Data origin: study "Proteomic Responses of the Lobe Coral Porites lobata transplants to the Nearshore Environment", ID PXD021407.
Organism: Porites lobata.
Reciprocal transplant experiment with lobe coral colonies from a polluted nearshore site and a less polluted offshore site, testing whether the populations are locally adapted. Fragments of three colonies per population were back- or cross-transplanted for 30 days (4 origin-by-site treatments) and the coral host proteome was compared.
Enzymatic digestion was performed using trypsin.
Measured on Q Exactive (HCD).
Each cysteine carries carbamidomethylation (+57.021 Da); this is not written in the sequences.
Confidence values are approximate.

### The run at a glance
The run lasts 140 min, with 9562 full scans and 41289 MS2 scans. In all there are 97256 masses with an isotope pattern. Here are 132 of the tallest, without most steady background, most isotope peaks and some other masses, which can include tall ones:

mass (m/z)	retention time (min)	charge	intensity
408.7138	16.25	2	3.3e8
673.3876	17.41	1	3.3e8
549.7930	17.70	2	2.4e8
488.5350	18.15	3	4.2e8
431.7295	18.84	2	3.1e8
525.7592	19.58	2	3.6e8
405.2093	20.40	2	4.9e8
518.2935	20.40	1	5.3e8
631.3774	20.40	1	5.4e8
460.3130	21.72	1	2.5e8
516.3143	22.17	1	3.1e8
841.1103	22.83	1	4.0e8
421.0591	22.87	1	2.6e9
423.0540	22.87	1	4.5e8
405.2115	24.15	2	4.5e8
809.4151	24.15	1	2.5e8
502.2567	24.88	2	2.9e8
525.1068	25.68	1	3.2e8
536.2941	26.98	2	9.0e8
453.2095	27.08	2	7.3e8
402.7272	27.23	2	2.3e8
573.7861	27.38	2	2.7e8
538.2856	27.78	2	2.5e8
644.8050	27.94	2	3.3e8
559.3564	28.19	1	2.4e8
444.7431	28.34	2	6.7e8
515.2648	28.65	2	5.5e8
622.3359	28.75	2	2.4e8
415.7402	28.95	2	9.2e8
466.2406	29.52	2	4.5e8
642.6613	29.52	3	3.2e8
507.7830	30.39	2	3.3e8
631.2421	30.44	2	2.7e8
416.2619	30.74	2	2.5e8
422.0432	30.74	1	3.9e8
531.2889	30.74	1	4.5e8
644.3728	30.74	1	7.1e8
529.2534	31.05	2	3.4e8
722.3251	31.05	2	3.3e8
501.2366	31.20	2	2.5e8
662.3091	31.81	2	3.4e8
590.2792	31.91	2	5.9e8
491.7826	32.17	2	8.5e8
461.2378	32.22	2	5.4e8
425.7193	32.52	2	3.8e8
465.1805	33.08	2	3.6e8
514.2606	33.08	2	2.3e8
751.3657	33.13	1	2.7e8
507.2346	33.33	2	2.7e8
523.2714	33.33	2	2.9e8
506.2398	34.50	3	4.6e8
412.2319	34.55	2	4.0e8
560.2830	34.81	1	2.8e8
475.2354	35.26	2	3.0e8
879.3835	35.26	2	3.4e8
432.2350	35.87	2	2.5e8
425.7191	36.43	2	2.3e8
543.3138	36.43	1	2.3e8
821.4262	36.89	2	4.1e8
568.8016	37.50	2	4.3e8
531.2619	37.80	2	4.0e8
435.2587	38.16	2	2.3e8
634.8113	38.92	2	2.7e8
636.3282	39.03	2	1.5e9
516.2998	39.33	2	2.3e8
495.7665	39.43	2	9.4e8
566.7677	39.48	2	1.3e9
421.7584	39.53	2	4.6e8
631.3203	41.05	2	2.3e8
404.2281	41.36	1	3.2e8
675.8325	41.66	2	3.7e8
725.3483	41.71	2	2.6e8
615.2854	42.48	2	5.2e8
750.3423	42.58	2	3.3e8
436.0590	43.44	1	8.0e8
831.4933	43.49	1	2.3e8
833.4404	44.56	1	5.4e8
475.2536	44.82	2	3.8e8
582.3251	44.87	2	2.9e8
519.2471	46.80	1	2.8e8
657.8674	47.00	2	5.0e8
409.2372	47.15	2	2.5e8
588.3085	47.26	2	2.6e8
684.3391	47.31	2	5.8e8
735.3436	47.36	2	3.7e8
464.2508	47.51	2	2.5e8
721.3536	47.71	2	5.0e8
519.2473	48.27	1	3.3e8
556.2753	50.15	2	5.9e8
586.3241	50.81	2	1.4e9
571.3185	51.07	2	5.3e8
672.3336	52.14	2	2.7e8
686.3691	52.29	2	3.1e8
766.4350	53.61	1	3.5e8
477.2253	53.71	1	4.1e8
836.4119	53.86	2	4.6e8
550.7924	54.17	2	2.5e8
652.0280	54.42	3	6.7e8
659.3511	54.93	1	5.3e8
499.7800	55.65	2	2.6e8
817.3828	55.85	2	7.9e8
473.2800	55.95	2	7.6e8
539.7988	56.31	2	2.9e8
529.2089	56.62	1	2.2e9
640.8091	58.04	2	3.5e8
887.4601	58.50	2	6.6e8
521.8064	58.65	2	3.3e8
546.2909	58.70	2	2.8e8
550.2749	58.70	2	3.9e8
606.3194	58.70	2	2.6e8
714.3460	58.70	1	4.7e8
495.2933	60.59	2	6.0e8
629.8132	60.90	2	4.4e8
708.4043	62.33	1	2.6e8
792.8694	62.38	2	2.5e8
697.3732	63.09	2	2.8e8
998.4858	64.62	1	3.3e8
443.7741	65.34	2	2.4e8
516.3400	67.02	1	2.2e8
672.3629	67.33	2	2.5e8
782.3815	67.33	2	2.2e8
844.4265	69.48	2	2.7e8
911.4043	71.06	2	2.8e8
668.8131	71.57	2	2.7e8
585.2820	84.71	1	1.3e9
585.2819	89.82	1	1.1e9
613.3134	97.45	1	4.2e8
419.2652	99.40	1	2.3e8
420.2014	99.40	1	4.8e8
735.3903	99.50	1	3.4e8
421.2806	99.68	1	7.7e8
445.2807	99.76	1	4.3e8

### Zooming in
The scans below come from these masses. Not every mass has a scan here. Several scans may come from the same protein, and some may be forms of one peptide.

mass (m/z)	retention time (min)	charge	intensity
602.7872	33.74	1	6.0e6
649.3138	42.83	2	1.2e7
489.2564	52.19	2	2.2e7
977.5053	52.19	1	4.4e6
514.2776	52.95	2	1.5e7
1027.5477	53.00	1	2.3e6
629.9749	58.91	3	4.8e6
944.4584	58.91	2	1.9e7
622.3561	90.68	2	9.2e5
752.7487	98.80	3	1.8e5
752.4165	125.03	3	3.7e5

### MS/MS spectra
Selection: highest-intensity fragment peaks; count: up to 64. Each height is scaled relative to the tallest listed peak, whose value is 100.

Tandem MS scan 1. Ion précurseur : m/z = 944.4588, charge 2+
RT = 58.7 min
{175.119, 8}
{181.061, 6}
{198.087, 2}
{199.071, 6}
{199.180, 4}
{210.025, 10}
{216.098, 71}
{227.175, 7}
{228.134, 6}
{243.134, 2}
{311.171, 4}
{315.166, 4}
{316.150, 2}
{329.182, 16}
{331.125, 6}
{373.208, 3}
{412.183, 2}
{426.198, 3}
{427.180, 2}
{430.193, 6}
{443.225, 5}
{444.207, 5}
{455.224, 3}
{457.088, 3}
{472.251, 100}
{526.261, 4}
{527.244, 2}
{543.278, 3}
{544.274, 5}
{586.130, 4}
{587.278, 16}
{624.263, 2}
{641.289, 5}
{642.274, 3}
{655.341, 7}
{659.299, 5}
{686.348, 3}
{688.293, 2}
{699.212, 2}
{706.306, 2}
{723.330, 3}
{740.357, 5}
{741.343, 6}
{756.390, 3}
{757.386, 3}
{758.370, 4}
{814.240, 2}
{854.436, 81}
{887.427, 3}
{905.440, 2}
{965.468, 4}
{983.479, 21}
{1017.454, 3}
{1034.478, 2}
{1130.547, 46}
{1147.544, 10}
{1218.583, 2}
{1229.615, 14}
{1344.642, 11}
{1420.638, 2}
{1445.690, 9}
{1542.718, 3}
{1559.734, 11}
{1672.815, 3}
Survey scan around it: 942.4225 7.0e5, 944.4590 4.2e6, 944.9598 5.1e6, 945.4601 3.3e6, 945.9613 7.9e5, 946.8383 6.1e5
Peak assignments: 175.119 = y1 | 472.251 = y4 | 587.278 = y5 | 686.348 = y6 | 757.386 = y7 | 854.436 = y8 | 983.479 = y9 | 1130.547 = y10 | 1229.615 = y11 | 1344.642 = y12 | 1445.690 = y13 | 1559.734 = y14 | 1672.815 = y15 | 216.098 = b2 | 329.182 = b3 | 443.225 = b4 | 544.274 = b5 | 659.299 = b6 | 758.370 = b7 | 905.440 = b8 | 1034.478 = b9 | 455.224 = y4-NH3 | 965.468 = y9-H2O | 1542.718 = y14-NH3 | 198.087 = b2-H2O | 199.071 = b2-NH3 | 311.171 = b3-H2O | 426.198 = b4-NH3 | 526.261 = b5-H2O | 527.244 = b5-NH3 | 641.289 = b6-H2O | 642.274 = b6-NH3 | 740.357 = b7-H2O | 741.343 = b7-NH3 | 887.427 = b8-H2O | 1017.454 = b9-NH3 | 228.134 = IN internal | 316.150 = TDV internal | 331.125 = NTD internal | 430.193 = NTDV internal | 444.207 = INTD internal
Putative peptide: SQINTDVFEPAVDPAER (0.99)

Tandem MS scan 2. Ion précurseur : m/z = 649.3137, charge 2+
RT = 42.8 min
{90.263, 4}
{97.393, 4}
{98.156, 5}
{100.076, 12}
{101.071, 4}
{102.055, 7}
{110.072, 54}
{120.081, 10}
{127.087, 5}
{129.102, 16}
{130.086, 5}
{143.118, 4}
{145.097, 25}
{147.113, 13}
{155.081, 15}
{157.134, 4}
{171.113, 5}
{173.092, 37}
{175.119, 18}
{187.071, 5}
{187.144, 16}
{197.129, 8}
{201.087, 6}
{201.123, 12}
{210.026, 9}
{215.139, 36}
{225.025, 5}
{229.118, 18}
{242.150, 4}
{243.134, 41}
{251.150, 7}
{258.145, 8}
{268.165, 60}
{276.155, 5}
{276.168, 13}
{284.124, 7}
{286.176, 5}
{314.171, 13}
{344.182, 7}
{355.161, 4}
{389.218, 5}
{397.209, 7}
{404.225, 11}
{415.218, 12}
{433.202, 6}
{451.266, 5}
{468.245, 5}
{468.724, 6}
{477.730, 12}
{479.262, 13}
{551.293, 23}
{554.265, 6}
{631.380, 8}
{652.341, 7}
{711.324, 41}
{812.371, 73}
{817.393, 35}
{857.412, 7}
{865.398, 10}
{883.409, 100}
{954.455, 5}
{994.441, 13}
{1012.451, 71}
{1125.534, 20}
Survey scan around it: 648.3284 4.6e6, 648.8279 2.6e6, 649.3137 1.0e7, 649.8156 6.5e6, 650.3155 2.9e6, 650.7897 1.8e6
Peak assignments: 175.119 = y1 | 276.168 = y2 | 404.225 = y3 | 551.293 = y4 | 711.324 = y5 | 812.371 = y6 | 883.409 = y7 | 1012.451 = y8 | 1125.534 = y9 | 173.092 = b2 | 286.176 = b3 | 415.218 = b4 | 865.398 = y7-H2O | 433.202 = y7-H2O 2+ | 994.441 = y8-H2O | 554.265 = y9-H2O 2+ | 155.081 = b2-H2O | 268.165 = b3-H2O | 397.209 = b4-H2O | 468.245 = b5-H2O | 145.097 = a2 | 187.144 = TL-CO internal | 197.129 = TL-H2O internal | 201.087 = EA internal | 215.139 = TL internal | 243.134 = LE internal | 314.171 = LEA internal | 344.182 = TLE internal | 101.071 = Imm-Q | 102.055 = Imm-E | 120.081 = Imm-F
Putative peptide: ATLEATCFQTR (0.99)

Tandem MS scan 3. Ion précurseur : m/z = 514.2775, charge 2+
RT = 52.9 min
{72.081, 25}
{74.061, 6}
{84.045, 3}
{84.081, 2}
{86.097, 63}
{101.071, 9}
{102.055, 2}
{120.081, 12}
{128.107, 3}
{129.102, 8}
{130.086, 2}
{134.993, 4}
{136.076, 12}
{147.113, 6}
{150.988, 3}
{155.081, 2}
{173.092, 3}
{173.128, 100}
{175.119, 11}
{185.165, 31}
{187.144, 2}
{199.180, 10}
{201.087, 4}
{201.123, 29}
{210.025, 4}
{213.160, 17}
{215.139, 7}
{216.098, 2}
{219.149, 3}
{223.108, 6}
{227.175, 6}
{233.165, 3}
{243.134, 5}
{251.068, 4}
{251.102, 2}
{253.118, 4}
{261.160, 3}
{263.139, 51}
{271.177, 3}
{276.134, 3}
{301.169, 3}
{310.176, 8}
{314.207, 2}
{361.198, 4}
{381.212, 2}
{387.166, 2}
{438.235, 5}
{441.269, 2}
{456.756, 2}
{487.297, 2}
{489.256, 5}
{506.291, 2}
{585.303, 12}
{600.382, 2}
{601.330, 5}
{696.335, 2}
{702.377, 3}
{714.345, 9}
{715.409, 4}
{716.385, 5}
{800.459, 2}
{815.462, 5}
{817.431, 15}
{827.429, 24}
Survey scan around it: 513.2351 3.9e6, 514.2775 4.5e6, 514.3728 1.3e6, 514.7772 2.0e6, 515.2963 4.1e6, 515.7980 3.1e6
Peak assignments: 147.113 = y1 | 310.176 = y2 | 381.212 = y3 | 438.235 = y4 | 585.303 = y5 | 714.345 = y6 | 827.429 = y7 | 201.123 = b2 | 314.207 = b3 | 129.102 = y1-H2O | 130.086 = y1-NH3 | 696.335 = y6-H2O | 74.061 = a1 | 173.128 = a2 | 185.165 = VI-CO internal | 213.160 = VI internal | 215.139 = IE-CO internal | 243.134 = IE internal | 276.134 = FGA internal | 72.081 = Imm-V | 84.045 = Imm-E-H2O | 84.081 = Imm-K-NH3 | 86.097 = Imm-L/I | 102.055 = Imm-E | 120.081 = Imm-F | 136.076 = Imm-Y
Putative peptide: TVIEFGAYK (0.99)

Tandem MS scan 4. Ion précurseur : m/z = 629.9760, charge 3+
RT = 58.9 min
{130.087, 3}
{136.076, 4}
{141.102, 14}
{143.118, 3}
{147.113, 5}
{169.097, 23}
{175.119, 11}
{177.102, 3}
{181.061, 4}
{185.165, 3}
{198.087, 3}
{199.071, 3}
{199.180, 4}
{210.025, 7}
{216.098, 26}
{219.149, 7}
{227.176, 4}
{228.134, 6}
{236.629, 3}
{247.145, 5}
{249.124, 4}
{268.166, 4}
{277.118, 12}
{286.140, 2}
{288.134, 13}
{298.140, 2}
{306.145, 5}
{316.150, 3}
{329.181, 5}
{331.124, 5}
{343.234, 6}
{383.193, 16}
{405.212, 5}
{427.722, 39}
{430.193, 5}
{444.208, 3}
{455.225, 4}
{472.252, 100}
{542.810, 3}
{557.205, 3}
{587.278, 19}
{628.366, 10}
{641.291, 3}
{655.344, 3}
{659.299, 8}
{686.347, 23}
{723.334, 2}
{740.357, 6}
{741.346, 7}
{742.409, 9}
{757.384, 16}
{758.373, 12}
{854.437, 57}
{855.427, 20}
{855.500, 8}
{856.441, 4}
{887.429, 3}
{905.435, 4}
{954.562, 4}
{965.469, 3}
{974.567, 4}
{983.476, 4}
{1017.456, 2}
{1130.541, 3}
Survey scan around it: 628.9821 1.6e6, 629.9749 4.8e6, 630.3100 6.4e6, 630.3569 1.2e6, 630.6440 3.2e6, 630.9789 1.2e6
The same neutral mass as scan 1, in a different charge state and at about the same time. Shared peaks include that scan's y1, y4, y5, y6, y7, y8, y9 and y10.
Peak assignments: 175.119 = y1 | 472.252 = y4 | 236.629 = y4 2+ | 587.278 = y5 | 686.347 = y6 | 757.384 = y7 | 854.437 = y8 | 427.722 = y8 2+ | 983.476 = y9 | 1130.541 = y10 | 216.098 = b2 | 329.181 = b3 | 659.299 = b6 | 758.373 = b7 | 905.435 = b8 | 455.225 = y4-NH3 | 965.469 = y9-H2O | 198.087 = b2-H2O | 199.071 = b2-NH3 | 641.291 = b6-H2O | 740.357 = b7-H2O | 741.346 = b7-NH3 | 887.429 = b8-H2O | 1017.456 = b9-NH3 | 141.102 = PA-CO internal | 169.097 = PA internal | 219.149 = VF-CO internal | 228.134 = IN internal | 247.145 = VF internal | 249.124 = FE-CO internal | 268.166 = PAV internal | 277.118 = FE internal | 286.140 = AVD internal | 298.140 = EPA internal | 316.150 = TDV internal | 331.124 = NTD internal | 383.193 = PAVD internal | 430.193 = NTDV internal | 444.208 = INTD internal
Putative peptide: SQINTDVFEPAVDPAER (0.99)

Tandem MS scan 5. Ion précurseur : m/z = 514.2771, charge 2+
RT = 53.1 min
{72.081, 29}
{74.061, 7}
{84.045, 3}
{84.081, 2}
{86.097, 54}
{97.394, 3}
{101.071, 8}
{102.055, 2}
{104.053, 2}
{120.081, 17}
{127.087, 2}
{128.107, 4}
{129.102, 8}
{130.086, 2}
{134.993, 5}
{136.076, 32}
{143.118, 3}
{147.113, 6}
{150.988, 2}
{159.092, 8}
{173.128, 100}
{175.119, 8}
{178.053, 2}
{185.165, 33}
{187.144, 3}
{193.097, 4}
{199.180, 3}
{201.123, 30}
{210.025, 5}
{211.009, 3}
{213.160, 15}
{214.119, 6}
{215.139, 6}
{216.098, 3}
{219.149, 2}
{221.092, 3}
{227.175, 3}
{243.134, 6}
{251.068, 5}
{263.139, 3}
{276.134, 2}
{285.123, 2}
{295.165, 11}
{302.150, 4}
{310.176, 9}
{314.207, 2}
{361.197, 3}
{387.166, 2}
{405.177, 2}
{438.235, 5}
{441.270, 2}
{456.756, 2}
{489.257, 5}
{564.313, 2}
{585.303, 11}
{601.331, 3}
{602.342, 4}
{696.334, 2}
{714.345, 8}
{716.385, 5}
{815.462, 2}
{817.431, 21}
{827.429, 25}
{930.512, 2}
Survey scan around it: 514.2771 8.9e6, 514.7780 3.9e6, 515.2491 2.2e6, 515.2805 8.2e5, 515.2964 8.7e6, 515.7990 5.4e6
The same precursor as scan 3 and at about the same time. Recurring here: scan 3's b2, b3, y1, y2, y4, y5, y6 and y7.
Peak assignments: 147.113 = y1 | 310.176 = y2 | 438.235 = y4 | 585.303 = y5 | 714.345 = y6 | 827.429 = y7 | 201.123 = b2 | 314.207 = b3 | 129.102 = y1-H2O | 130.086 = y1-NH3 | 696.334 = y6-H2O | 74.061 = a1 | 173.128 = a2 | 185.165 = VI-CO internal | 213.160 = VI internal | 215.139 = IE-CO internal | 243.134 = IE internal | 276.134 = FGA internal | 405.177 = EFGA internal | 72.081 = Imm-V | 84.045 = Imm-E-H2O | 84.081 = Imm-K-NH3 | 86.097 = Imm-L/I | 102.055 = Imm-E | 120.081 = Imm-F | 136.076 = Imm-Y
Putative peptide: TVIEFGAYK (0.99)

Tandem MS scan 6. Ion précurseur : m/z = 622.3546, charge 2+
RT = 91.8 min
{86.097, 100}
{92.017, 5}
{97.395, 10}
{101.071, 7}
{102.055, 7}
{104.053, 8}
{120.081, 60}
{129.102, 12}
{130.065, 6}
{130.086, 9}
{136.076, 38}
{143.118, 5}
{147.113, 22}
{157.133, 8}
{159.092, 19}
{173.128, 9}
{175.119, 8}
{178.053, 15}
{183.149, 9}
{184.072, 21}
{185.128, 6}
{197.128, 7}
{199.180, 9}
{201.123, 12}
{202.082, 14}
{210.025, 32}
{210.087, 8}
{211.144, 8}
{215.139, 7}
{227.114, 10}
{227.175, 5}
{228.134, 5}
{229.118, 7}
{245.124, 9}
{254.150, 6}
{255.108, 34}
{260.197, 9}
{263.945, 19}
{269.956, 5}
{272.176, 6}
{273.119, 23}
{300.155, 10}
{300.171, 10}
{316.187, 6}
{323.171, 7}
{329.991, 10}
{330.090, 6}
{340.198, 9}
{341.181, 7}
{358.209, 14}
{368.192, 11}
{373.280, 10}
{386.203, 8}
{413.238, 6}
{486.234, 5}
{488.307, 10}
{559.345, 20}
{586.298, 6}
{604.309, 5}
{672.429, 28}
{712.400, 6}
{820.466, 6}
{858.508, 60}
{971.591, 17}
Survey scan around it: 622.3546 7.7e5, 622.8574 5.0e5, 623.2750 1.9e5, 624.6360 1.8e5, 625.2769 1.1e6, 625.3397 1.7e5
Peak assignments: 147.113 = y1 | 260.197 = y2 | 373.280 = y3 | 488.307 = y4 | 559.345 = y5 | 672.429 = y6 | 858.508 = y7 | 971.591 = y8 | 202.082 = b3 | 273.119 = b4 | 386.203 = b5 | 129.102 = y1-H2O | 130.086 = y1-NH3 | 184.072 = b3-H2O | 255.108 = b4-H2O | 368.192 = b5-H2O | 245.124 = a4 | 358.209 = a5 | 157.133 = AL-CO internal | 185.128 = AL internal | 199.180 = LL-CO internal | 201.123 = DL-CO internal | 227.175 = LL internal | 229.118 = DL internal | 272.176 = LW-CO internal | 300.155 = IAD internal | 300.171 = LW internal | 413.238 = IADL internal | 486.234 = WIAD internal | 86.097 = Imm-L/I | 159.092 = Imm-W
Putative peptide: GGSALWIADLLK (0.99)

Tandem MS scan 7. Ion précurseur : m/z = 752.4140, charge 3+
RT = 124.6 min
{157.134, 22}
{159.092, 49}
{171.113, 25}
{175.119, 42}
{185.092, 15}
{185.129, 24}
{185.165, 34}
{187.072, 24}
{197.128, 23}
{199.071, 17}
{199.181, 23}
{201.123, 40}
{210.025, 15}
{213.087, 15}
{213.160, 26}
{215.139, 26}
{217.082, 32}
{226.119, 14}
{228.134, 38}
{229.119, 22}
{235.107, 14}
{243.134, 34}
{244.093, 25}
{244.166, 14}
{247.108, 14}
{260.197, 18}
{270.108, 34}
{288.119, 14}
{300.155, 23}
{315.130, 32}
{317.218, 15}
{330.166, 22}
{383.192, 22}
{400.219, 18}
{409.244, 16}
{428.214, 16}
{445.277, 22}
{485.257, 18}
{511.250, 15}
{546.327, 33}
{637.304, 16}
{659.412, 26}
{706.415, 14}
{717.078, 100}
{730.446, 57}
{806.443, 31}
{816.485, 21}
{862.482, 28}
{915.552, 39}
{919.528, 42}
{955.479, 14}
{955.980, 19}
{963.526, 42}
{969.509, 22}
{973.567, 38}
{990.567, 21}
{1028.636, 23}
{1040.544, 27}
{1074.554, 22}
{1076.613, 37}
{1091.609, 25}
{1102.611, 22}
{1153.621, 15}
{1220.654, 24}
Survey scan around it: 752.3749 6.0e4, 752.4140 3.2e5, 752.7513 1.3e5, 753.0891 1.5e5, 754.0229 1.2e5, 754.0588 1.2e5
Peak assignments: 317.218 = y3 | 445.277 = y5 | 546.327 = y6 | 659.412 = y7 | 730.446 = y8 | 973.567 = y11 | 1102.611 = y12 | 171.113 = b2 | 383.192 = b4 | 511.250 = b5 | 806.443 = b8 | 969.509 = b9 | 1040.544 = b10 | 1153.621 = b11 | 270.108 = GPD internal | 300.155 = LEG internal
Putative peptide: LGPDQPVVYALEGSVAITGAAVK (0.99)

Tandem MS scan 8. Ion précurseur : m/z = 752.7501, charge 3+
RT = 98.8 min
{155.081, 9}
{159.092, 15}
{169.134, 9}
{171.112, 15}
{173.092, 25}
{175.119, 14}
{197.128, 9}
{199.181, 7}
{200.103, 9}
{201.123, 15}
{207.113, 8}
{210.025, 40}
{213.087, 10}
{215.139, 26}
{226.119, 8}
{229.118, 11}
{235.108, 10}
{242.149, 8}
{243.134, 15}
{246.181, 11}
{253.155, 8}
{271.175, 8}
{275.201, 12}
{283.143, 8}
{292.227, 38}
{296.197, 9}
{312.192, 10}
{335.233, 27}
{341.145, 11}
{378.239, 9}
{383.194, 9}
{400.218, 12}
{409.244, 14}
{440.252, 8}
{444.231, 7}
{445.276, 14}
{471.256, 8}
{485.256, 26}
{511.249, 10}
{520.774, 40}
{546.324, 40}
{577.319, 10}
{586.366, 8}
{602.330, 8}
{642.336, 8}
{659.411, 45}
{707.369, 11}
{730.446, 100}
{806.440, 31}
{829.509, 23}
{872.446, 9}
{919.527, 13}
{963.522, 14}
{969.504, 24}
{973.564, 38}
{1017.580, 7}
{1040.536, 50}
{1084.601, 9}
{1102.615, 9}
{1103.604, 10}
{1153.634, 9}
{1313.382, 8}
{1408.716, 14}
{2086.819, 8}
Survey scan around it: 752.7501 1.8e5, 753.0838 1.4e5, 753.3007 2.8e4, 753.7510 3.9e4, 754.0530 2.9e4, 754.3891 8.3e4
Peak assignments: 246.181 = y2 | 445.276 = y5 | 546.324 = y6 | 659.411 = y7 | 730.446 = y8 | 829.509 = y9 | 973.564 = y11 | 1102.615 = y12 | 171.112 = b2 | 383.194 = b4 | 511.249 = b5 | 707.369 = b7 | 806.440 = b8 | 969.504 = b9 | 1040.536 = b10 | 1153.634 = b11 | 1084.601 = y12-H2O | 1408.716 = b14-H2O | 155.081 = GP internal | 169.134 = PV-CO internal | 197.128 = PV internal | 200.103 = GAA internal | 207.113 = YA-CO internal | 213.087 = PD internal | 215.139 = IT internal | 226.119 = QP internal | 235.108 = YA internal | 242.149 = AAV internal | 243.134 = LE internal | 296.197 = PVV internal | 341.145 = PDQ internal
Putative peptide: LGPDQPVVYALEGSVAITGAAVK with an M+1 precursor (0.99)

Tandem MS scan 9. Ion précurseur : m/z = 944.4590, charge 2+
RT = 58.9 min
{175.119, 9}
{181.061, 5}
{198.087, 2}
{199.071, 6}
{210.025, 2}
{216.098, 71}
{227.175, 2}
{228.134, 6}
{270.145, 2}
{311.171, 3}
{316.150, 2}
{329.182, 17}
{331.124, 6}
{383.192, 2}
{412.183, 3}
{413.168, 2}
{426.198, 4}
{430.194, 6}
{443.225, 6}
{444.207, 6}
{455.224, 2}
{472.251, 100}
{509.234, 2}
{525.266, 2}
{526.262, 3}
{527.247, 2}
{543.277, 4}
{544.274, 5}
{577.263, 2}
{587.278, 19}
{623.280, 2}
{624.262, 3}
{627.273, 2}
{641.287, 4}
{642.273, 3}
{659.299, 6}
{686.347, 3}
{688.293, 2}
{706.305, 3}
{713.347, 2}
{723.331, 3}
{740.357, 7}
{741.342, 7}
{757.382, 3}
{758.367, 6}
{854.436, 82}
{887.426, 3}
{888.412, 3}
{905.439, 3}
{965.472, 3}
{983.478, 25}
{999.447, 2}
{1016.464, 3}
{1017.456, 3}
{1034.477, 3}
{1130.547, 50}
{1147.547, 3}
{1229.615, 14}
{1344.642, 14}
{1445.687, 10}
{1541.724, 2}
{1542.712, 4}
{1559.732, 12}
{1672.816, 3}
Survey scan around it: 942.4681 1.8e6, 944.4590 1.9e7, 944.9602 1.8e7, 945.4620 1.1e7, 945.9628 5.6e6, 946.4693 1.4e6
The same precursor as scan 1 and at about the same time. Recurring here: that scan's y8, y9, y10, y11, y12, y13, y14 and y15.
Peak assignments: 175.119 = y1 | 472.251 = y4 | 587.278 = y5 | 686.347 = y6 | 757.382 = y7 | 854.436 = y8 | 983.478 = y9 | 1130.547 = y10 | 1229.615 = y11 | 1344.642 = y12 | 1445.687 = y13 | 1559.732 = y14 | 1672.816 = y15 | 216.098 = b2 | 329.182 = b3 | 443.225 = b4 | 544.274 = b5 | 659.299 = b6 | 758.367 = b7 | 905.439 = b8 | 1034.477 = b9 | 455.224 = y4-NH3 | 965.472 = y9-H2O | 1541.724 = y14-H2O | 1542.712 = y14-NH3 | 198.087 = b2-H2O | 199.071 = b2-NH3 | 311.171 = b3-H2O | 426.198 = b4-NH3 | 526.262 = b5-H2O | 527.247 = b5-NH3 | 641.287 = b6-H2O | 642.273 = b6-NH3 | 740.357 = b7-H2O | 741.342 = b7-NH3 | 887.426 = b8-H2O | 888.412 = b8-NH3 | 1016.464 = b9-H2O | 1017.456 = b9-NH3 | 228.134 = IN internal | 316.150 = TDV internal | 331.124 = NTD internal | 383.192 = PAVD internal | 413.168 = DPAE internal | 430.194 = NTDV internal | 444.207 = INTD internal
Putative peptide: SQINTDVFEPAVDPAER (0.99)

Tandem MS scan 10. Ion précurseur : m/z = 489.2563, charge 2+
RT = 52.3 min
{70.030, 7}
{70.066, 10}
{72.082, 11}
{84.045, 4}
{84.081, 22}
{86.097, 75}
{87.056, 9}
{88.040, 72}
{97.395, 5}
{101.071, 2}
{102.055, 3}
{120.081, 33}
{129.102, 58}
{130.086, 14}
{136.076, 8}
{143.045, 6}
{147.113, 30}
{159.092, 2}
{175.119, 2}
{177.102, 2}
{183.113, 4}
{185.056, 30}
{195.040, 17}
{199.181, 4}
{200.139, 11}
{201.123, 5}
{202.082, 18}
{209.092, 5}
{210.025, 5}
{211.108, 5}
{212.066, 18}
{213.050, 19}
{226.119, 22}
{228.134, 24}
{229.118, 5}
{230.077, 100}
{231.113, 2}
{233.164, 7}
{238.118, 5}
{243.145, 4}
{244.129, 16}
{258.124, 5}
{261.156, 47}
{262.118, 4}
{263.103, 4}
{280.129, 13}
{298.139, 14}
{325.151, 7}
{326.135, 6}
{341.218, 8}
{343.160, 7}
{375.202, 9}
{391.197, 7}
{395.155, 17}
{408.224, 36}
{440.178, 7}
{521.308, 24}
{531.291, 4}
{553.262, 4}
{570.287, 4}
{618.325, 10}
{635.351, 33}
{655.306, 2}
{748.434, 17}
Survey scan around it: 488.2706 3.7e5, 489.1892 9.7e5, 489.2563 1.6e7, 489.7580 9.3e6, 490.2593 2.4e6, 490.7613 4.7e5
Peak assignments: 147.113 = y1 | 261.156 = y2 | 408.224 = y3 | 521.308 = y4 | 635.351 = y5 | 748.434 = y6 | 230.077 = b2 | 343.160 = b3 | 570.287 = b5 | 129.102 = y1-H2O | 130.086 = y1-NH3 | 243.145 = y2-H2O | 244.129 = y2-NH3 | 391.197 = y3-NH3 | 618.325 = y5-NH3 | 212.066 = b2-H2O | 213.050 = b2-NH3 | 325.151 = b3-H2O | 326.135 = b3-NH3 | 440.178 = b4-NH3 | 553.262 = b5-NH3 | 88.040 = a1 | 202.082 = a2 | 200.139 = NL-CO internal | 228.134 = NL internal | 262.118 = FN internal | 341.218 = LNL internal | 375.202 = NLF internal | 84.081 = Imm-K-NH3 | 86.097 = Imm-L/I | 87.056 = Imm-N | 120.081 = Imm-F
Putative peptide: DNLNLFNK (0.99)

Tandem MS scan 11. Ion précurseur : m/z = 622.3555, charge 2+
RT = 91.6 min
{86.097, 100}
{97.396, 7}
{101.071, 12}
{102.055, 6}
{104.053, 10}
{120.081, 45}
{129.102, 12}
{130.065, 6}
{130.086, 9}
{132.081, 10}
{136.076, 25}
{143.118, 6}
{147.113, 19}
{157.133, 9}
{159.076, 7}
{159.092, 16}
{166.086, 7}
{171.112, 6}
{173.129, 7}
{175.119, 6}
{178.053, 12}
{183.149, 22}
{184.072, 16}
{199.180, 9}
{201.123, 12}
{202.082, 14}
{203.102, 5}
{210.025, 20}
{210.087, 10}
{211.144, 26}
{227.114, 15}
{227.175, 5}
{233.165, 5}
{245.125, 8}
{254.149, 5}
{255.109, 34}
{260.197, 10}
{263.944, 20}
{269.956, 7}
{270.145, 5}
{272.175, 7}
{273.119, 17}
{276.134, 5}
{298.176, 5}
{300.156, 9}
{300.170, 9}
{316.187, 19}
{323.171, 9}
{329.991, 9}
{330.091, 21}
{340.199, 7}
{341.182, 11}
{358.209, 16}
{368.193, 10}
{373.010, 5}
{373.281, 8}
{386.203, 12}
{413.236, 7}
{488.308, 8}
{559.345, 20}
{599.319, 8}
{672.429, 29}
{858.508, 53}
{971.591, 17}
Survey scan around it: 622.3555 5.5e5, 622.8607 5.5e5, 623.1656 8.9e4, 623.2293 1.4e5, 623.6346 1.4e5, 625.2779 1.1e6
The same precursor as scan 6 and at about the same time. Recurring here: that scan's y1, y2, y3, y4, y5, y6, y7 and y8.
Peak assignments: 147.113 = y1 | 260.197 = y2 | 373.281 = y3 | 488.308 = y4 | 559.345 = y5 | 672.429 = y6 | 858.508 = y7 | 971.591 = y8 | 202.082 = b3 | 273.119 = b4 | 386.203 = b5 | 129.102 = y1-H2O | 130.086 = y1-NH3 | 184.072 = b3-H2O | 255.109 = b4-H2O | 368.193 = b5-H2O | 245.125 = a4 | 358.209 = a5 | 159.076 = SA internal | 199.180 = LL-CO internal | 227.175 = LL internal | 272.175 = LW-CO internal | 300.156 = IAD internal | 300.170 = LW internal | 413.236 = IADL internal | 86.097 = Imm-L/I | 159.092 = Imm-W
Putative peptide: GGSALWIADLLK (0.99)

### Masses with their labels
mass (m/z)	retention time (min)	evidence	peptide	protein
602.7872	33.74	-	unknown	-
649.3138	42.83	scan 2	ATLEATCFQTR	glycerol kinase (A0ABN8NG47)
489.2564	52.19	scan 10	DNLNLFNK	glycerol kinase (A0ABN8NG47)
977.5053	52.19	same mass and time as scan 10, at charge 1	DNLNLFNK	glycerol kinase (A0ABN8NG47)
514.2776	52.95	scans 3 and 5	TVIEFGAYK	Rhamnosyl O-methyltransferase (A0ABN8N352)
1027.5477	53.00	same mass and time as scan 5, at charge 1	TVIEFGAYK	Rhamnosyl O-methyltransferase (A0ABN8N352)
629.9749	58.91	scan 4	SQINTDVFEPAVDPAER	glycerol kinase (A0ABN8NG47)
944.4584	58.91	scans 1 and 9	SQINTDVFEPAVDPAER	glycerol kinase (A0ABN8NG47)
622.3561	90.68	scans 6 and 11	GGSALWIADLLK	a variant or close relative of Rhamnosyl O-methyltransferase (A0ABN8N352)
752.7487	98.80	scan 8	LGPDQPVVYALEGSVAITGAAVK with an M+1 precursor	glycerol kinase (A0ABN8NG47)
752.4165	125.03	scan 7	LGPDQPVVYALEGSVAITGAAVK	glycerol kinase (A0ABN8NG47)

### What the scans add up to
- Scans 1, 2, 4, 7, 8, 9 and 10: 4 peptides of glycerol kinase (PLOB_00013614, A0ABN8NG47). These scans cover residues 351-373, 377-384, 438-448 and 523-539 of its 594 residues.
- Scans 3, 5, 6 and 11: 2 peptides of Rhamnosyl O-methyltransferase (PLOB_00048024, A0ABN8N352) or of its close relatives.